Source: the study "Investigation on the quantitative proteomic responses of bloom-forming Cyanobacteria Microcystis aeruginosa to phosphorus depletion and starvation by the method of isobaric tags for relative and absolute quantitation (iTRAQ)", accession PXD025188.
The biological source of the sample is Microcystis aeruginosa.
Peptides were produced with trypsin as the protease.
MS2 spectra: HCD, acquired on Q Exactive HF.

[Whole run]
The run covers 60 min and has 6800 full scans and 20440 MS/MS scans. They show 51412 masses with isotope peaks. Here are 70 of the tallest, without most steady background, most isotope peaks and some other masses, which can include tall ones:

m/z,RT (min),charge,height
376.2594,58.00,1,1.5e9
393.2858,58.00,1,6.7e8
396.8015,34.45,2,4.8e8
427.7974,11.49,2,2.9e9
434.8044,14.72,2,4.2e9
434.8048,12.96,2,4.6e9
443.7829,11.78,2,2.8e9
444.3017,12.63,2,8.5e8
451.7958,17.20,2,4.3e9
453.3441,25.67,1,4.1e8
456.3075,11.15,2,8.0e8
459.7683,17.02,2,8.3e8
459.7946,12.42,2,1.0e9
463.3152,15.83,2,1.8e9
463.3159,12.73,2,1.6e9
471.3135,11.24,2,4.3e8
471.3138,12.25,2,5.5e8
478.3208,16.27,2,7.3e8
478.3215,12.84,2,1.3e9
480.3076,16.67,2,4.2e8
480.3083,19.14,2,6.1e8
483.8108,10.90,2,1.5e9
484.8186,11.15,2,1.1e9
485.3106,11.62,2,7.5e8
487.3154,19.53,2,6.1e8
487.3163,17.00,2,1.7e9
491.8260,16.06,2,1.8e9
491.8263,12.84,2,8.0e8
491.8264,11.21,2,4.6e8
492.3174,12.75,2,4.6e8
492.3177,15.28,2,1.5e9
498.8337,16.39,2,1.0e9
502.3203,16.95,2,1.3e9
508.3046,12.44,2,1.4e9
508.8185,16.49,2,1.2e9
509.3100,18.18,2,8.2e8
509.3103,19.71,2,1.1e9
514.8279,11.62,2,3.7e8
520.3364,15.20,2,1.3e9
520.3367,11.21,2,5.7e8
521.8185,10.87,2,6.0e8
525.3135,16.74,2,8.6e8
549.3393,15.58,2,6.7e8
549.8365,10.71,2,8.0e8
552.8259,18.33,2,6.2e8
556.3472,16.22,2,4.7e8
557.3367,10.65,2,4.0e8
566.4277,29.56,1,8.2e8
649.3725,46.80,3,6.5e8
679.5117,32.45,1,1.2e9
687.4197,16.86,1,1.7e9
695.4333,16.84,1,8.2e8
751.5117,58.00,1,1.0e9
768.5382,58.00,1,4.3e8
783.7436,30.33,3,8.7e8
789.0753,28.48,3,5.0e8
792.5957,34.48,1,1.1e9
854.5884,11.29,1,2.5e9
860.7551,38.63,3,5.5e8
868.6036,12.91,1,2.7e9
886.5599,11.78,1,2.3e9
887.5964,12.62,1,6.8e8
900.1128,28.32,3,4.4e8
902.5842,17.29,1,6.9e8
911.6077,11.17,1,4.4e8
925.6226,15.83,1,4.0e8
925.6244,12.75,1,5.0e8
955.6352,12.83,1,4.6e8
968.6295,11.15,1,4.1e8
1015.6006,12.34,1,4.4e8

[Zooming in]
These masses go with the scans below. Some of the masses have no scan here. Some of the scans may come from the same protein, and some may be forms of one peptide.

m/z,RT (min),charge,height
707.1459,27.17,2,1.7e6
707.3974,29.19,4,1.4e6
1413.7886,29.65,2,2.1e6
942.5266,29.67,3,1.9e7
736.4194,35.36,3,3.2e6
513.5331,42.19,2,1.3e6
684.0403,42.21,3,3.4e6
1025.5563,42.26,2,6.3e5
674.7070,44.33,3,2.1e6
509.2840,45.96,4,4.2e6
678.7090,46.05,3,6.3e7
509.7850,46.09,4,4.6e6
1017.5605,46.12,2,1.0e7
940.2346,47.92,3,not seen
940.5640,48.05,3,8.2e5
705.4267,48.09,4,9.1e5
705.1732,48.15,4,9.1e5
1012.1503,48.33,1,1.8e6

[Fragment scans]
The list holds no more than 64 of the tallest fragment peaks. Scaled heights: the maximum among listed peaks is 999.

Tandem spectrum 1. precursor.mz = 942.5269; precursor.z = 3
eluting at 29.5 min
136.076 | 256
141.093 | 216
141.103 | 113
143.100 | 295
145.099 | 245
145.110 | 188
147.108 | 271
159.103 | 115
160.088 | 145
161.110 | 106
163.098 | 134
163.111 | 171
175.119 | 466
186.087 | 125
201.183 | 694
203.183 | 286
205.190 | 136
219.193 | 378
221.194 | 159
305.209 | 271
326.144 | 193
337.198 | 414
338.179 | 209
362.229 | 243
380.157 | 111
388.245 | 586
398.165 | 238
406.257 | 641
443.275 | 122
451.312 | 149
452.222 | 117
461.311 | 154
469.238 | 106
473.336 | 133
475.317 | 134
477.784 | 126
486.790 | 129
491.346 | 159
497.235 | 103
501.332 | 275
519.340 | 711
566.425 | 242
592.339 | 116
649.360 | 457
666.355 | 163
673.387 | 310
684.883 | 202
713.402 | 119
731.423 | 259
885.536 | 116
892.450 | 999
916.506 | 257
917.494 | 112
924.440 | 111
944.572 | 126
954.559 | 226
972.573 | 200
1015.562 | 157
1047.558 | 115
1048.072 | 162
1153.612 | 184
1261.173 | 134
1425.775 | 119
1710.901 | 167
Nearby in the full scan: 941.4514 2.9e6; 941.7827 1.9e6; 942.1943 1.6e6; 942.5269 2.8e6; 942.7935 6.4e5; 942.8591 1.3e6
Matched peaks: 175.119 (y(1)+ +R); 338.179 (y(2)+ +Y); 452.222 (y(3)+ +N); 666.355 (y(5)+ +TI); 892.450 (y(7)+ +PE); 1425.775 (y(9)+ +TK(+304.21)); 713.402 (y(9)++); 1710.901 (y(12)+ +GEV); 1047.558 (y(16)++); 1153.612 (y(18)++ +PN(+0.98)); 406.257 (b(1)+ +(+304.21)-T); 519.340 (b(2)+ +L); 731.423 (b(4)+ +PN(+0.98)); 916.506 (b(6)+ +GQ); 1015.562 (b(7)+ +V); 501.332 (b(2)-H2O+); 491.346 (a(2)+); 398.165 (int. PN(+0.98)GQ); 497.235 (int. PN(+0.98)GQV); 136.076 (imm(Y)); 305.209 (intact tag)
Putative peptide: (+304.21)-TLPN(+0.98)GQVVGEVTK(+304.21)PETINYR selected as M+1 (prob. 0.90)
Source protein: DNA-directed RNA polymerase subunit gamma (rpoC1, B0JSN9)

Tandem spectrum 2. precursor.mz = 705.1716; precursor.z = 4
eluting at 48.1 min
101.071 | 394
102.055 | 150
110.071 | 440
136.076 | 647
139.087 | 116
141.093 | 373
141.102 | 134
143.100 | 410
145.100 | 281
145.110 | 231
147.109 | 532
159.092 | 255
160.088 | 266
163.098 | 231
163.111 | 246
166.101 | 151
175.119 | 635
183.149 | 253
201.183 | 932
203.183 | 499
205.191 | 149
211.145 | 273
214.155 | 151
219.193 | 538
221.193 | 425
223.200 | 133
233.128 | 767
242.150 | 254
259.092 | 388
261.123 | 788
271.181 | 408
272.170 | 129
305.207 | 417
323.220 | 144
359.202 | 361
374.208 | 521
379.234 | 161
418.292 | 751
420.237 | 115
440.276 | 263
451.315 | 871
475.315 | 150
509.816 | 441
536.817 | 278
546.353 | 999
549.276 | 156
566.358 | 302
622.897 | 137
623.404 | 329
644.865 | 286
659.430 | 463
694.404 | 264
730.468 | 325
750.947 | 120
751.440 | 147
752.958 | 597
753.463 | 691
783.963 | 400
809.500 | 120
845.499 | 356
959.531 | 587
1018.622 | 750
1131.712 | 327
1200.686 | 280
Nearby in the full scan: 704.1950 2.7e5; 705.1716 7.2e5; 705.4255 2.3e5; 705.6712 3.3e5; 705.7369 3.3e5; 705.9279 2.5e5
Matched peaks: 175.119 (y(1)+ +R); 359.202 (y(3)+ +PS); 1018.622 (y(7)+); 509.816 (y(7)++); 1131.712 (y(8)+ +L); 566.358 (y(8)++); 622.897 (y(9)++ +L); 752.958 (y(11)++ +PY); 809.500 (y(12)++ +L); 418.292 (b(1)+ +(+304.21)-I); 475.315 (b(2)+ +G); 546.353 (b(3)+ +A); 659.430 (b(4)+ +I); 730.468 (b(5)+ +A); 845.499 (b(6)+ +D); 959.531 (b(7)+ +N); 1200.686 (b(9)+ +LQ); 242.150 (int. GAI); 374.208 (int. LPY); 101.071 (imm(Q)); 136.076 (imm(Y)); 753.463 (y(11)++ isotope)
Putative peptide: (+304.21)-IGAIADNLQLPYLLGAVK(+304.21)PSR (prob. 0.99)
Source protein: HAD-superfamily hydrolase (MAE_09670, B0JRN9)

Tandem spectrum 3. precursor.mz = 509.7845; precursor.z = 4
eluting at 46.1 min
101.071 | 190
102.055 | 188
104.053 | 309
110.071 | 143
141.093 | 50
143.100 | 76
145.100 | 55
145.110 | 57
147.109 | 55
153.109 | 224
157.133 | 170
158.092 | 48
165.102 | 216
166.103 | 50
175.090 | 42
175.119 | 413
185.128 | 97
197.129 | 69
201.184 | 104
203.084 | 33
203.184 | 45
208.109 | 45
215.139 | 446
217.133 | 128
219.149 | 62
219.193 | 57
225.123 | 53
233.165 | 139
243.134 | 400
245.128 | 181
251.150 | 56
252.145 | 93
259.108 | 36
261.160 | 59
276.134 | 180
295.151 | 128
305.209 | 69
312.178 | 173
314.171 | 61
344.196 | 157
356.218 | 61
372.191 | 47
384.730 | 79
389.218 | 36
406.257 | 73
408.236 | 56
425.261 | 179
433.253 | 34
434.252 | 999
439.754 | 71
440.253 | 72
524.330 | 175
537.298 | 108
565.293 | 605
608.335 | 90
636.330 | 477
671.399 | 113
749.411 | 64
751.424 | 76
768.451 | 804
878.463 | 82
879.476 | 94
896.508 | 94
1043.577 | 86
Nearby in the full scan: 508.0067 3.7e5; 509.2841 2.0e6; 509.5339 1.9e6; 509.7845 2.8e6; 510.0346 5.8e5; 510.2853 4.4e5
Matched peaks: 175.119 (y(1)+ +R); 312.178 (y(2)+ +H); 425.261 (y(3)+ +I); 524.330 (y(4)+ +V); 671.399 (y(5)+ +F); 768.451 (y(6)+ +P); 384.730 (y(6)++); 896.508 (y(7)+ +Q); 1043.577 (y(8)+ +F); 434.252 (b(1)+ +(+304.21)-E); 565.293 (b(2)+ +M); 636.330 (b(3)+ +A); 749.411 (b(4)+ +I); 878.463 (b(5)+ +E); 158.092 (y(1)-NH3+); 295.151 (y(2)-NH3+); 408.236 (y(3)-NH3+); 751.424 (y(6)-NH3+); 879.476 (y(7)-NH3+); 406.257 (a(1)+); 537.298 (a(2)+); 608.335 (a(3)+); 157.133 (int. AI-CO); 175.090 (int. MA-CO); 185.128 (int. AI); 203.084 (int. MA); 215.139 (int. IE-CO); 217.133 (int. PF-CO); 225.123 (int. IE-H2O); 233.165 (int. LF-CO); 243.134 (int. IE); 245.128 (int. PF); 251.150 (int. IH); 261.160 (int. LF); 276.134 (int. FQ); 314.171 (int. AIE); 344.196 (int. PFV); 356.218 (int. IEL); 389.218 (int. LFQ); 101.071 (imm(Q)); 102.055 (imm(E)); 104.053 (imm(M)); 110.071 (imm(H))
Putative peptide: (+304.21)-EMAIELFQPFVIHR selected as M+2 (prob. 0.99)
Source protein: DNA-directed RNA polymerase subunit gamma (rpoC1, B0JSN9)

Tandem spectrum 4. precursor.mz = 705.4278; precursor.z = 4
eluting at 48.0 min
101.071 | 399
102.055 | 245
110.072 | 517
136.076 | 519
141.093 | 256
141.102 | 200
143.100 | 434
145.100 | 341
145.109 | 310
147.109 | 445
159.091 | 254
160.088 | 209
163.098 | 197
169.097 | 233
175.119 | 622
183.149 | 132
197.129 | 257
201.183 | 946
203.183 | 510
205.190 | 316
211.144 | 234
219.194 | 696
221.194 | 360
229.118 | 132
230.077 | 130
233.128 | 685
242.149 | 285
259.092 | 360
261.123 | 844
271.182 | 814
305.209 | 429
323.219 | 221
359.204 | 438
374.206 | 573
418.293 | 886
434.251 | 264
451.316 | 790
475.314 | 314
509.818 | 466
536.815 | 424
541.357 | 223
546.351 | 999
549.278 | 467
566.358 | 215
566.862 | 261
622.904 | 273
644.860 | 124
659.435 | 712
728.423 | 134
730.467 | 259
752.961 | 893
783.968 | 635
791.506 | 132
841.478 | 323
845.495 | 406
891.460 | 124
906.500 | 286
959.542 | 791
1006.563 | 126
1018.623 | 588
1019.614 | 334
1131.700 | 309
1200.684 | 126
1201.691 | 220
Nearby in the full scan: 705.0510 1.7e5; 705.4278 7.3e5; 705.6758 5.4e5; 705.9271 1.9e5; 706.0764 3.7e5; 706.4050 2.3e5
Matched peaks: 175.119 (y(1)+ +R); 359.204 (y(3)+ +PS); 791.506 (y(4)+ +K(+304.21)); 1018.623 (y(7)+ +GAV); 509.818 (y(7)++); 1131.700 (y(8)+ +L); 566.358 (y(8)++); 622.904 (y(9)++ +L); 752.961 (y(11)++ +PY); 418.293 (b(1)+ +(+304.21)-I); 475.314 (b(2)+ +G); 546.351 (b(3)+ +A); 659.435 (b(4)+ +I); 730.467 (b(5)+ +A); 845.495 (b(6)+ +D); 959.542 (b(7)+ +N); 1200.684 (b(9)+ +LQ); 242.149 (int. GAI); 374.206 (int. LPY); 101.071 (imm(Q)); 136.076 (imm(Y)); 305.209 (intact tag); 566.862 (y(8)++ isotope); 1201.691 (b(9)+ isotope)
Putative peptide: (+304.21)-IGAIADNLQLPYLLGAVK(+304.21)PSR selected as M+1 (prob. 0.99)
Source protein: HAD-superfamily hydrolase (MAE_09670, B0JRN9)

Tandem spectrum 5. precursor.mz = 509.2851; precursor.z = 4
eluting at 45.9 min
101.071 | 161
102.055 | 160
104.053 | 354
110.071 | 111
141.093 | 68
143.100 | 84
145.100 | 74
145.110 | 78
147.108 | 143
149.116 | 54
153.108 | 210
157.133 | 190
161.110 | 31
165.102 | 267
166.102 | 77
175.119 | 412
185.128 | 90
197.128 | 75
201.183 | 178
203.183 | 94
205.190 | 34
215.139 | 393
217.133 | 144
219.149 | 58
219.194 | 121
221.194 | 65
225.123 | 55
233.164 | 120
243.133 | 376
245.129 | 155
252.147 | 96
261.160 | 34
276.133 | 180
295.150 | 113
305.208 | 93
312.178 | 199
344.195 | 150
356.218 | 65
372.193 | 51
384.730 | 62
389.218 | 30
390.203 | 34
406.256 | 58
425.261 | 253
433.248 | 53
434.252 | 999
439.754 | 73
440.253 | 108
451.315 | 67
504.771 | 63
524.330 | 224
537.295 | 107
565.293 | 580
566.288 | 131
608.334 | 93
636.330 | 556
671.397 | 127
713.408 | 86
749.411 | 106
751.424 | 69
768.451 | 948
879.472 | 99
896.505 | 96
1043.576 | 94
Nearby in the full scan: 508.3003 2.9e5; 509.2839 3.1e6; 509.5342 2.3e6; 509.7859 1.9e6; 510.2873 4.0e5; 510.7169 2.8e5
Matched peaks: 175.119 (y(1)+ +R); 312.178 (y(2)+ +H); 425.261 (y(3)+ +I); 524.330 (y(4)+ +V); 671.397 (y(5)+ +F); 768.451 (y(6)+ +P); 384.730 (y(6)++); 896.505 (y(7)+ +Q); 1043.576 (y(8)+ +F); 434.252 (b(1)+ +(+304.21)-E); 565.293 (b(2)+ +M); 636.330 (b(3)+ +A); 749.411 (b(4)+ +I); 295.150 (y(2)-NH3+); 751.424 (y(6)-NH3+); 879.472 (y(7)-NH3+); 406.256 (a(1)+); 537.295 (a(2)+); 608.334 (a(3)+); 157.133 (int. AI-CO); 185.128 (int. AI); 215.139 (int. IE-CO); 217.133 (int. PF-CO); 225.123 (int. IE-H2O); 233.164 (int. LF-CO); 243.133 (int. IE); 245.129 (int. PF); 261.160 (int. LF); 276.133 (int. FQ); 344.195 (int. PFV); 356.218 (int. IEL); 372.193 (int. ELF-H2O); 389.218 (int. LFQ); 390.203 (int. ELF); 101.071 (imm(Q)); 102.055 (imm(E)); 104.053 (imm(M)); 110.071 (imm(H))
Putative peptide: (+304.21)-EMAIELFQPFVIHR (prob. 0.99)
Source protein: DNA-directed RNA polymerase subunit gamma (rpoC1, B0JSN9)

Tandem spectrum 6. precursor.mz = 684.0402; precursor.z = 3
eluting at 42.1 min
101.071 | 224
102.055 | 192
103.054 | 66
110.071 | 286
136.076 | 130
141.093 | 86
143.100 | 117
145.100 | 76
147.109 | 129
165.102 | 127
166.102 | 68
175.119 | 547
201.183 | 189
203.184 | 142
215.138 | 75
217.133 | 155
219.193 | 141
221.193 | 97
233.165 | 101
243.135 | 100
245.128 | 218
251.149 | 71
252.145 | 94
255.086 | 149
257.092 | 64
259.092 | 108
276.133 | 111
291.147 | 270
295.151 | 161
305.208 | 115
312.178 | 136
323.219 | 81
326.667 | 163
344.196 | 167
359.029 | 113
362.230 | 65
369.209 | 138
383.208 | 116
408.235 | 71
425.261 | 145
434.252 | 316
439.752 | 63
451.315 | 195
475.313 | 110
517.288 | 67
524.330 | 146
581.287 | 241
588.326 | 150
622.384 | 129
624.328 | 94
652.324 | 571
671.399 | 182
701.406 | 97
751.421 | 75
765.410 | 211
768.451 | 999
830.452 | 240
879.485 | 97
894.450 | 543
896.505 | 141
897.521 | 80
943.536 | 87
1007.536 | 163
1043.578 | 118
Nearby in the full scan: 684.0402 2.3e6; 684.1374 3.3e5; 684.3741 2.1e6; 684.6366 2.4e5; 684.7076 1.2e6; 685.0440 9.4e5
Against scan 5, this peptide measures about 15.99 Da heavier. Recurring here: that scan's y(1)+, y(2)+, y(3)+, y(4)+, y(5)+, y(6)+, y(7)+ and y(8)+. Shifted by that mass: that scan's b(2)+ to 581.287, b(3)+ to 652.324, b(4)+ to 765.410.
Matched peaks: 175.119 (y(1)+ +R); 312.178 (y(2)+ +H); 425.261 (y(3)+ +I); 524.330 (y(4)+ +V); 671.399 (y(5)+ +F); 768.451 (y(6)+ +P); 896.505 (y(7)+ +Q); 1043.578 (y(8)+ +F); 434.252 (b(1)+ +(+304.21)-E); 581.287 (b(2)+ +M(+15.99)); 652.324 (b(3)+ +A); 765.410 (b(4)+ +I); 894.450 (b(5)+ +E); 1007.536 (b(6)+ +L); 295.151 (y(2)-NH3+); 408.235 (y(3)-NH3+); 751.421 (y(6)-NH3+); 879.485 (y(7)-NH3+); 517.288 (b(2)-CH4SO+); 588.326 (b(3)-CH4SO+); 830.452 (b(5)-CH4SO+); 943.536 (b(6)-CH4SO+); 624.328 (a(3)+); 215.138 (int. IE-CO); 217.133 (int. PF-CO); 243.135 (int. IE); 245.128 (int. PF); 251.149 (int. IH); 276.133 (int. FQ); 344.196 (int. PFV); 101.071 (imm(Q)); 102.055 (imm(E)); 110.071 (imm(H))
Putative peptide: (+304.21)-EM(+15.99)AIELFQPFVIHR (prob. 0.99)
Source protein: DNA-directed RNA polymerase subunit gamma (rpoC1, B0JSN9)

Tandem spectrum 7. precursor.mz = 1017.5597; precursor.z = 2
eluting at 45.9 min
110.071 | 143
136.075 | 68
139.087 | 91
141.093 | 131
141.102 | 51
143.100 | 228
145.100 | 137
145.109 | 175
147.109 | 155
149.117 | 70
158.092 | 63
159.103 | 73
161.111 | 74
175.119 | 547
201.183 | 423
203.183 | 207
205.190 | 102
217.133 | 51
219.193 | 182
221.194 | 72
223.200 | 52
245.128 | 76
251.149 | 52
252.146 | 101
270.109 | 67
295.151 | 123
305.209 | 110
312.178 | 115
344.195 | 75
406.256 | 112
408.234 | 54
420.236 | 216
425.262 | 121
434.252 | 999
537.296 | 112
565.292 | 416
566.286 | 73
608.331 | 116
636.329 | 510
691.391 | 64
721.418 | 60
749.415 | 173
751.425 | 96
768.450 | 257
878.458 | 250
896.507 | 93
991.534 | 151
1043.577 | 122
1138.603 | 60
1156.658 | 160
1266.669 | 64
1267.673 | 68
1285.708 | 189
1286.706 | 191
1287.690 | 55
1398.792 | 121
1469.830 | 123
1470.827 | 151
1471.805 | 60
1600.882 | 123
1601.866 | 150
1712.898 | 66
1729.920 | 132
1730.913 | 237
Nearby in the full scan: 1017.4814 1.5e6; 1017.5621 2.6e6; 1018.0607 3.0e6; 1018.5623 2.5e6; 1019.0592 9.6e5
The same neutral mass as scan 5, at another charge and at about the same time. The peaks in common include that scan's b(3)+, b(4)+, y(1)+, y(2)+, y(3)+, y(6)+, y(7)+ and y(8)+.
Matched peaks: 175.119 (y(1)+ +R); 312.178 (y(2)+ +H); 425.262 (y(3)+ +I); 768.450 (y(6)+ +PFV); 896.507 (y(7)+ +Q); 1043.577 (y(8)+ +F); 1156.658 (y(9)+ +L); 1285.708 (y(10)+ +E); 1398.792 (y(11)+ +I); 1469.830 (y(12)+ +A); 1600.882 (y(13)+ +M); 434.252 (b(1)+ +(+304.21)-E); 565.292 (b(2)+ +M); 636.329 (b(3)+ +A); 749.415 (b(4)+ +I); 878.458 (b(5)+ +E); 991.534 (b(6)+ +L); 1138.603 (b(7)+ +F); 1266.669 (b(8)+ +Q); 158.092 (y(1)-NH3+); 295.151 (y(2)-NH3+); 408.234 (y(3)-NH3+); 751.425 (y(6)-NH3+); 691.391 (y(11)-NH3++); 406.256 (a(1)+); 537.296 (a(2)+); 608.331 (a(3)+); 721.418 (a(4)+); 217.133 (int. PF-CO); 245.128 (int. PF); 251.149 (int. IH); 344.195 (int. PFV); 110.071 (imm(H)); 1267.673 (b(8)+ isotope); 1286.706 (y(10)+ isotope); 1470.827 (y(12)+ isotope)
Putative peptide: (+304.21)-EMAIELFQPFVIHR (prob. 0.99)
Source protein: DNA-directed RNA polymerase subunit gamma (rpoC1, B0JSN9)

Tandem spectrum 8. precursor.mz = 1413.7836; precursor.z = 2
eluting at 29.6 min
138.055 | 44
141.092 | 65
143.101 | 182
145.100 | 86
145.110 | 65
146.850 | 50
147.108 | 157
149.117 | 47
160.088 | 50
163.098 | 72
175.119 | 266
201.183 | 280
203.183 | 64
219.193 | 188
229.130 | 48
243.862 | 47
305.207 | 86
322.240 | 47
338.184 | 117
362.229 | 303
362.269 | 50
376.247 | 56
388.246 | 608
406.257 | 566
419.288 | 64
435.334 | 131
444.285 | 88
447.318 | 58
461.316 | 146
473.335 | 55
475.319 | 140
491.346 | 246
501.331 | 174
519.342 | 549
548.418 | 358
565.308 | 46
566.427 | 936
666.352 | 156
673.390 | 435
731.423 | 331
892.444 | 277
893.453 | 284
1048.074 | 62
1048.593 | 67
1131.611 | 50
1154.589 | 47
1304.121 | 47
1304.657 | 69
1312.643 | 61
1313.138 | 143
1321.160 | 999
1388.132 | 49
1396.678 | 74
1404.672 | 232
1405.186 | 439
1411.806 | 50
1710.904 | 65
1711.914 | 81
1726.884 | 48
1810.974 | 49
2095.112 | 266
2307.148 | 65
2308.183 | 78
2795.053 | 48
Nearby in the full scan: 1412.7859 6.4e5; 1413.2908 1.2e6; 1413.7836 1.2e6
Matched peaks: 175.119 (y(1)+ +R); 338.184 (y(2)+ +Y); 565.308 (y(4)+ +IN); 666.352 (y(5)+ +T); 892.444 (y(7)+ +PE); 1710.904 (y(12)+); 406.257 (b(1)+ +(+304.21)-T); 519.342 (b(2)+ +L); 731.423 (b(4)+ +PN(+0.98)); 501.331 (b(2)-H2O+); 491.346 (a(2)+); 893.453 (y(7)+ isotope); 1711.914 (y(12)+ isotope)
Putative peptide: (+304.21)-TLPN(+0.98)GQVVGEVTK(+304.21)PETINYR selected as M+2 (prob. 0.85) or something unlisted (prob. 0.15)
Source protein: DNA-directed RNA polymerase subunit gamma (rpoC1, B0JSN9)

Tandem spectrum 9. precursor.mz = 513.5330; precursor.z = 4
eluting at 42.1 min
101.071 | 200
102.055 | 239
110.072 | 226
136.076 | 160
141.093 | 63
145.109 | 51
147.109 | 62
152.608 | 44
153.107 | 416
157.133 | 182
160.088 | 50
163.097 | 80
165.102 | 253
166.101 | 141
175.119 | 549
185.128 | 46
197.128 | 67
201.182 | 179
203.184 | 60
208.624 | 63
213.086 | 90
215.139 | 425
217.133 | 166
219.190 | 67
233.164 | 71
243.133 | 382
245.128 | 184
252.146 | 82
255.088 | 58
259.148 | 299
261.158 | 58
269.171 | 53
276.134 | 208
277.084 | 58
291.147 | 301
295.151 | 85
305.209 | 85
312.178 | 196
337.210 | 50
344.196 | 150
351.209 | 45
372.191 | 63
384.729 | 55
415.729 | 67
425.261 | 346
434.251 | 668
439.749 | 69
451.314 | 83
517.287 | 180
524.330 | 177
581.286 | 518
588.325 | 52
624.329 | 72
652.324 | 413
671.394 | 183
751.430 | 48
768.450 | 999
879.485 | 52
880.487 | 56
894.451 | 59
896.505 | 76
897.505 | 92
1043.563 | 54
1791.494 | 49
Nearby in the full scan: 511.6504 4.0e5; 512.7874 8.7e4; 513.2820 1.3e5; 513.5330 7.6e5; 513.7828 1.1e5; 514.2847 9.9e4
Matched peaks: 175.119 (y(1)+ +R); 312.178 (y(2)+ +H); 425.261 (y(3)+ +I); 524.330 (y(4)+ +V); 671.394 (y(5)+ +F); 768.450 (y(6)+ +P); 384.729 (y(6)++); 896.505 (y(7)+ +Q); 1043.563 (y(8)+ +F); 434.251 (b(1)+ +(+304.21)-E); 581.286 (b(2)+ +M(+15.99)); 652.324 (b(3)+ +A); 894.451 (b(5)+ +IE); 295.151 (y(2)-NH3+); 751.430 (y(6)-NH3+); 879.485 (y(7)-NH3+); 517.287 (b(2)-CH4SO+); 588.325 (b(3)-CH4SO+); 624.329 (a(3)+); 157.133 (int. AI-CO); 185.128 (int. AI); 215.139 (int. IE-CO); 217.133 (int. PF-CO); 233.164 (int. LF-CO); 243.133 (int. IE); 245.128 (int. PF); 261.158 (int. LF); 276.134 (int. FQ); 344.196 (int. PFV); 101.071 (imm(Q)); 102.055 (imm(E)); 110.072 (imm(H)); 305.209 (intact tag); 880.487 (y(7)-NH3+ isotope); 897.505 (y(7)+ isotope)
Putative peptide: (+304.21)-EM(+15.99)AIELFQPFVIHR selected as M+1 (prob. 0.99)
Source protein: DNA-directed RNA polymerase subunit gamma (rpoC1, B0JSN9)

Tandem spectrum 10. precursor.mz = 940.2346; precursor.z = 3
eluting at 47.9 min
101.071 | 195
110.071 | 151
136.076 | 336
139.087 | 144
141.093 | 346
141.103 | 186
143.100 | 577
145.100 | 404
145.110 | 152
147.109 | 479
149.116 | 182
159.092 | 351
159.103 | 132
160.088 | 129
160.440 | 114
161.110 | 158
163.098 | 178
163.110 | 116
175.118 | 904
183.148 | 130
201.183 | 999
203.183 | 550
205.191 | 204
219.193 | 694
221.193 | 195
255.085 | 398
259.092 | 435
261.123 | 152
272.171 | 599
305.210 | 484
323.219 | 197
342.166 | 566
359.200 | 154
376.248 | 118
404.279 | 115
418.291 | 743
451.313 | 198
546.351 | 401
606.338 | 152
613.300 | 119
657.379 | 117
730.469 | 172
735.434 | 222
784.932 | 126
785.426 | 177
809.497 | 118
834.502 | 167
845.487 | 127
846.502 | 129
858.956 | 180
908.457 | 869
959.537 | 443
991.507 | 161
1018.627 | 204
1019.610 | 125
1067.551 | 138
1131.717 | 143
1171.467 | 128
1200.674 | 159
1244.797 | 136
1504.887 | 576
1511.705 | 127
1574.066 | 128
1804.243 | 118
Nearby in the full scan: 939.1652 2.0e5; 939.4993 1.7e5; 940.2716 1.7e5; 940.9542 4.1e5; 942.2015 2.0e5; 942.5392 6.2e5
Matched peaks: 175.118 (y(1)+ +R); 359.200 (y(3)+ +PS); 1018.627 (y(7)+); 1131.717 (y(8)+ +L); 1244.797 (y(9)+ +L); 1504.887 (y(11)+ +PY); 809.497 (y(12)++ +L); 418.291 (b(1)+ +(+304.21)-I); 546.351 (b(3)+ +GA); 730.469 (b(5)+ +IA); 845.487 (b(6)+ +D); 959.537 (b(7)+ +N); 1200.674 (b(9)+ +LQ); 101.071 (imm(Q)); 136.076 (imm(Y)); 305.210 (intact tag)
Putative peptide: (+304.21)-IGAIADNLQLPYLLGAVK(+304.21)PSR selected as M+1 (prob. 0.99)
Source protein: HAD-superfamily hydrolase (MAE_09670, B0JRN9)

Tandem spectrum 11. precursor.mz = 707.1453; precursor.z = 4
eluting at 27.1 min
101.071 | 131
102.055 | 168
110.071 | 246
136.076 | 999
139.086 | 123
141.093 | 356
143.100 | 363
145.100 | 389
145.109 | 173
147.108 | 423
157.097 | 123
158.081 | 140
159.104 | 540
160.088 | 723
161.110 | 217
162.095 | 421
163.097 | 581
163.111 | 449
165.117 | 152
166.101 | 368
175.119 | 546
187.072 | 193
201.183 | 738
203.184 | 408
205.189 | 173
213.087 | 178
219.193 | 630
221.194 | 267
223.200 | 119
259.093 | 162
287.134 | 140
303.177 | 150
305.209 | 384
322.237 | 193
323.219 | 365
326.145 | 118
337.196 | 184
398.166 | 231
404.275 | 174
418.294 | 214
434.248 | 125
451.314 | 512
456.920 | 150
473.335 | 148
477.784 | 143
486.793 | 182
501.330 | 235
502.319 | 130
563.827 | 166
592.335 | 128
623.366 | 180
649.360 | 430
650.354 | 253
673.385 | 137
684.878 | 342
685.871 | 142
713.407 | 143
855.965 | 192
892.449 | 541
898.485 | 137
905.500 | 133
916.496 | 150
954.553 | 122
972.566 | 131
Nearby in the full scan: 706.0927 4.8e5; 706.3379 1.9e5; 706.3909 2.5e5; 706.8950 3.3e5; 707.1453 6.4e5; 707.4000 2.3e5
Matched peaks: 175.119 (y(1)+ +R); 892.449 (y(7)+); 713.407 (y(9)++ +TK(+304.21)); 855.965 (y(12)++ +GEV); 905.500 (y(13)++ +V); 916.496 (b(6)+); 501.330 (b(2)-H2O+); 898.485 (b(6)-H2O+); 101.071 (imm(Q)); 102.055 (imm(E)); 136.076 (imm(Y)); 305.209 (intact tag)
Putative peptide: (+304.21)-TLPN(+0.98)GQVVGEVTK(+304.21)PETINYR selected as M+1 (prob. 0.55) or something unlisted (prob. 0.45)
Source protein: DNA-directed RNA polymerase subunit gamma (rpoC1, B0JSN9), if the peptide is right

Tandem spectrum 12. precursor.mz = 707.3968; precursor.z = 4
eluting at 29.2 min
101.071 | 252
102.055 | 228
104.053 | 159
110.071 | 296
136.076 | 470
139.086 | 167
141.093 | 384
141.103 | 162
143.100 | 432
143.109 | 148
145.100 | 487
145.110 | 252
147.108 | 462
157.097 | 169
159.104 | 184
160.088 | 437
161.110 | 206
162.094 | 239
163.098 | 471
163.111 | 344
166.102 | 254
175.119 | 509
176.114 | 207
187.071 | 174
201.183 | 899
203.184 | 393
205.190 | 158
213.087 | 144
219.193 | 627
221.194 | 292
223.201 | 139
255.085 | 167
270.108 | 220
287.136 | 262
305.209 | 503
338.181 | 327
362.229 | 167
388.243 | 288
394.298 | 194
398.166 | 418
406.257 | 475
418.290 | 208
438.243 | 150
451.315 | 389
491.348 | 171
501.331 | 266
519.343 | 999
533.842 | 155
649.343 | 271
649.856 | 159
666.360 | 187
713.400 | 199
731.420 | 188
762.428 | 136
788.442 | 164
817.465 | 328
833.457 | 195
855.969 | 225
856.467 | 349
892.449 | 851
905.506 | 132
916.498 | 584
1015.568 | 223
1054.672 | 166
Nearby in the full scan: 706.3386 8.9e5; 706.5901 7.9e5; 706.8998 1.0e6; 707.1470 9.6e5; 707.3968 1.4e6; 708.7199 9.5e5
Matched peaks: 175.119 (y(1)+ +R); 338.181 (y(2)+ +Y); 666.360 (y(5)+ +TIN); 892.449 (y(7)+ +PE); 713.400 (y(9)++ +TK(+304.21)); 855.969 (y(12)++ +GEV); 905.506 (y(13)++ +V); 406.257 (b(1)+ +(+304.21)-T); 519.343 (b(2)+ +L); 731.420 (b(4)+ +PN(+0.98)); 788.442 (b(5)+ +G); 916.498 (b(6)+ +Q); 1015.568 (b(7)+ +V); 501.331 (b(2)-H2O+); 491.348 (a(2)+); 270.108 (int. PN(+0.98)G); 398.166 (int. PN(+0.98)GQ); 101.071 (imm(Q)); 102.055 (imm(E)); 136.076 (imm(Y)); 305.209 (intact tag); 856.467 (y(12)++ isotope)
Putative peptide: (+304.21)-TLPN(+0.98)GQVVGEVTK(+304.21)PETINYR selected as M+2 (prob. 0.90)
Source protein: DNA-directed RNA polymerase subunit gamma (rpoC1, B0JSN9)

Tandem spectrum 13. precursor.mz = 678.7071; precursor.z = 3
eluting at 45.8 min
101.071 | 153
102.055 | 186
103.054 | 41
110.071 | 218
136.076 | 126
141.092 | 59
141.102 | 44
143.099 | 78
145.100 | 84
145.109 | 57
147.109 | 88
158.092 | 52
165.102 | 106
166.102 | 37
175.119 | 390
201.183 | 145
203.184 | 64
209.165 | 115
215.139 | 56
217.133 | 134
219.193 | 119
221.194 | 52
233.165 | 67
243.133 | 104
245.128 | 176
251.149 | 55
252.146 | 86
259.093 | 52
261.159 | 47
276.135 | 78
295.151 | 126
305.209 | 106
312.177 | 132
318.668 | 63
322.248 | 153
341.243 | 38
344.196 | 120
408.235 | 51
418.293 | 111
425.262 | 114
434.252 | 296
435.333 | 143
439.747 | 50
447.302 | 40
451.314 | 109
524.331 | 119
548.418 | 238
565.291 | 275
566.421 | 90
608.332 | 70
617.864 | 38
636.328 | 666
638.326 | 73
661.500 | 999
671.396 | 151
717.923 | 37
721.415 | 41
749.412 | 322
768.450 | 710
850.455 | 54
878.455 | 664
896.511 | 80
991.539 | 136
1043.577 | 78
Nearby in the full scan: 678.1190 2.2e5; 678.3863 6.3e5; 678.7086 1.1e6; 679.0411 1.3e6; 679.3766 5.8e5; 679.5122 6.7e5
Same neutral mass as scan 7, in a different charge state and at about the same time. Recurring here: scan 7's b(5)+, b(6)+, y(1)+, y(2)+, y(3)+, y(6)+, y(7)+ and y(8)+.
Matched peaks: 175.119 (y(1)+ +R); 312.177 (y(2)+ +H); 425.262 (y(3)+ +I); 524.331 (y(4)+ +V); 671.396 (y(5)+ +F); 768.450 (y(6)+ +P); 896.511 (y(7)+ +Q); 1043.577 (y(8)+ +F); 434.252 (b(1)+ +(+304.21)-E); 565.291 (b(2)+ +M); 636.328 (b(3)+ +A); 749.412 (b(4)+ +I); 878.455 (b(5)+ +E); 991.539 (b(6)+ +L); 158.092 (y(1)-NH3+); 295.151 (y(2)-NH3+); 408.235 (y(3)-NH3+); 608.332 (a(3)+); 721.415 (a(4)+); 215.139 (int. IE-CO); 217.133 (int. PF-CO); 233.165 (int. LF-CO); 243.133 (int. IE); 245.128 (int. PF); 251.149 (int. IH); 261.159 (int. LF); 276.135 (int. FQ); 344.196 (int. PFV); 101.071 (imm(Q)); 102.055 (imm(E)); 110.071 (imm(H)); 305.209 (intact tag)
Putative peptide: (+304.21)-EMAIELFQPFVIHR (prob. 0.99)
Source protein: DNA-directed RNA polymerase subunit gamma (rpoC1, B0JSN9)

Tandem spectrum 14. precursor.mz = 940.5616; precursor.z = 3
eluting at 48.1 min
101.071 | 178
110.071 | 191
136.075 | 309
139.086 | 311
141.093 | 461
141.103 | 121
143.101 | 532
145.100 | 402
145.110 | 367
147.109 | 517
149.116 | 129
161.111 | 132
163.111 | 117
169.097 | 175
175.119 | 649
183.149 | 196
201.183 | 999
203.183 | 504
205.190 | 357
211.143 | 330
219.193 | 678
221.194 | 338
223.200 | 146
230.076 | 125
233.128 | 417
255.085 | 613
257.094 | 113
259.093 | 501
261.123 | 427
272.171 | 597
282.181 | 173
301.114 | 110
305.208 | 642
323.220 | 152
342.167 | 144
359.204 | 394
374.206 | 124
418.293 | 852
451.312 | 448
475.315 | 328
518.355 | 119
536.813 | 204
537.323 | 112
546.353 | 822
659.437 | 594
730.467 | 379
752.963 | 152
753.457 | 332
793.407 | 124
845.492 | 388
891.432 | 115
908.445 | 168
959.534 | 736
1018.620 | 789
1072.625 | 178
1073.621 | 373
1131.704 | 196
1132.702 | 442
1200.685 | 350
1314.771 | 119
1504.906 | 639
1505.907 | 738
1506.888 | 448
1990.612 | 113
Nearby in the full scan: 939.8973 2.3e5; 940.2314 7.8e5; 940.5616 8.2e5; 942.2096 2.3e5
Matched peaks: 175.119 (y(1)+ +R); 359.204 (y(3)+ +PS); 1018.620 (y(7)+); 1131.704 (y(8)+ +L); 1504.906 (y(11)+ +PYL); 752.963 (y(11)++); 418.293 (b(1)+ +(+304.21)-I); 475.315 (b(2)+ +G); 546.353 (b(3)+ +A); 659.437 (b(4)+ +I); 730.467 (b(5)+ +A); 845.492 (b(6)+ +D); 959.534 (b(7)+ +N); 1072.625 (b(8)+ +L); 1200.685 (b(9)+ +Q); 518.355 (a(3)+); 301.114 (int. ADN); 374.206 (int. LPY); 101.071 (imm(Q)); 136.075 (imm(Y)); 305.208 (intact tag); 1073.621 (b(8)+ isotope); 1132.702 (y(8)+ isotope); 1505.907 (y(11)+ isotope)
Putative peptide: (+304.21)-IGAIADNLQLPYLLGAVK(+304.21)PSR selected as M+2 (prob. 0.98)
Source protein: HAD-superfamily hydrolase (MAE_09670, B0JRN9)

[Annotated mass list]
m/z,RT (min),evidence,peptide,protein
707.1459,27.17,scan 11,(+304.21)-TLPN(+0.98)GQVVGEVTK(+304.21)PETINYR selected as M+1 (uncertain),"rpoC1, if the peptide is right"
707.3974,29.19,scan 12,(+304.21)-TLPN(+0.98)GQVVGEVTK(+304.21)PETINYR selected as M+2,rpoC1
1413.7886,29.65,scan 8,(+304.21)-TLPN(+0.98)GQVVGEVTK(+304.21)PETINYR selected as M+2,rpoC1
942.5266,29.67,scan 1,(+304.21)-TLPN(+0.98)GQVVGEVTK(+304.21)PETINYR selected as M+1,rpoC1
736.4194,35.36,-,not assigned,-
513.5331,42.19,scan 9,(+304.21)-EM(+15.99)AIELFQPFVIHR selected as M+1,rpoC1
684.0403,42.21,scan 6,(+304.21)-EM(+15.99)AIELFQPFVIHR,rpoC1
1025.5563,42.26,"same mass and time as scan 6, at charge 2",(+304.21)-EM(+15.99)AIELFQPFVIHR,rpoC1
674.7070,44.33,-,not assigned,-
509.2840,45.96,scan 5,(+304.21)-EMAIELFQPFVIHR,rpoC1
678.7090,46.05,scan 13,(+304.21)-EMAIELFQPFVIHR,rpoC1
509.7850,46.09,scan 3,(+304.21)-EMAIELFQPFVIHR selected as M+2,rpoC1
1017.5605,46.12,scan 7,(+304.21)-EMAIELFQPFVIHR,rpoC1
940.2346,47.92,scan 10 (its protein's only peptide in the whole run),(+304.21)-IGAIADNLQLPYLLGAVK(+304.21)PSR selected as M+1,HAD-superfamily hydrolase (B0JRN9) (rests on one peptide)
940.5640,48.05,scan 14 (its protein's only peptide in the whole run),(+304.21)-IGAIADNLQLPYLLGAVK(+304.21)PSR selected as M+2,HAD-superfamily hydrolase (B0JRN9) (rests on one peptide)
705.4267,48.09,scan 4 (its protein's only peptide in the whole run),(+304.21)-IGAIADNLQLPYLLGAVK(+304.21)PSR selected as M+1,HAD-superfamily hydrolase (B0JRN9) (rests on one peptide)
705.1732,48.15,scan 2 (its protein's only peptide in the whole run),(+304.21)-IGAIADNLQLPYLLGAVK(+304.21)PSR,HAD-superfamily hydrolase (B0JRN9) (rests on one peptide)
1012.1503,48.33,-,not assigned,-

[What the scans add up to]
- Scans 1, 3, 5, 6, 7, 8, 9, 12 and 13: 2 peptides of DNA-directed RNA polymerase subunit gamma (rpoC1, B0JSN9). These scans cover residues 29-48 and 378-391 of its 626 residues. Scan 11 may belong here too.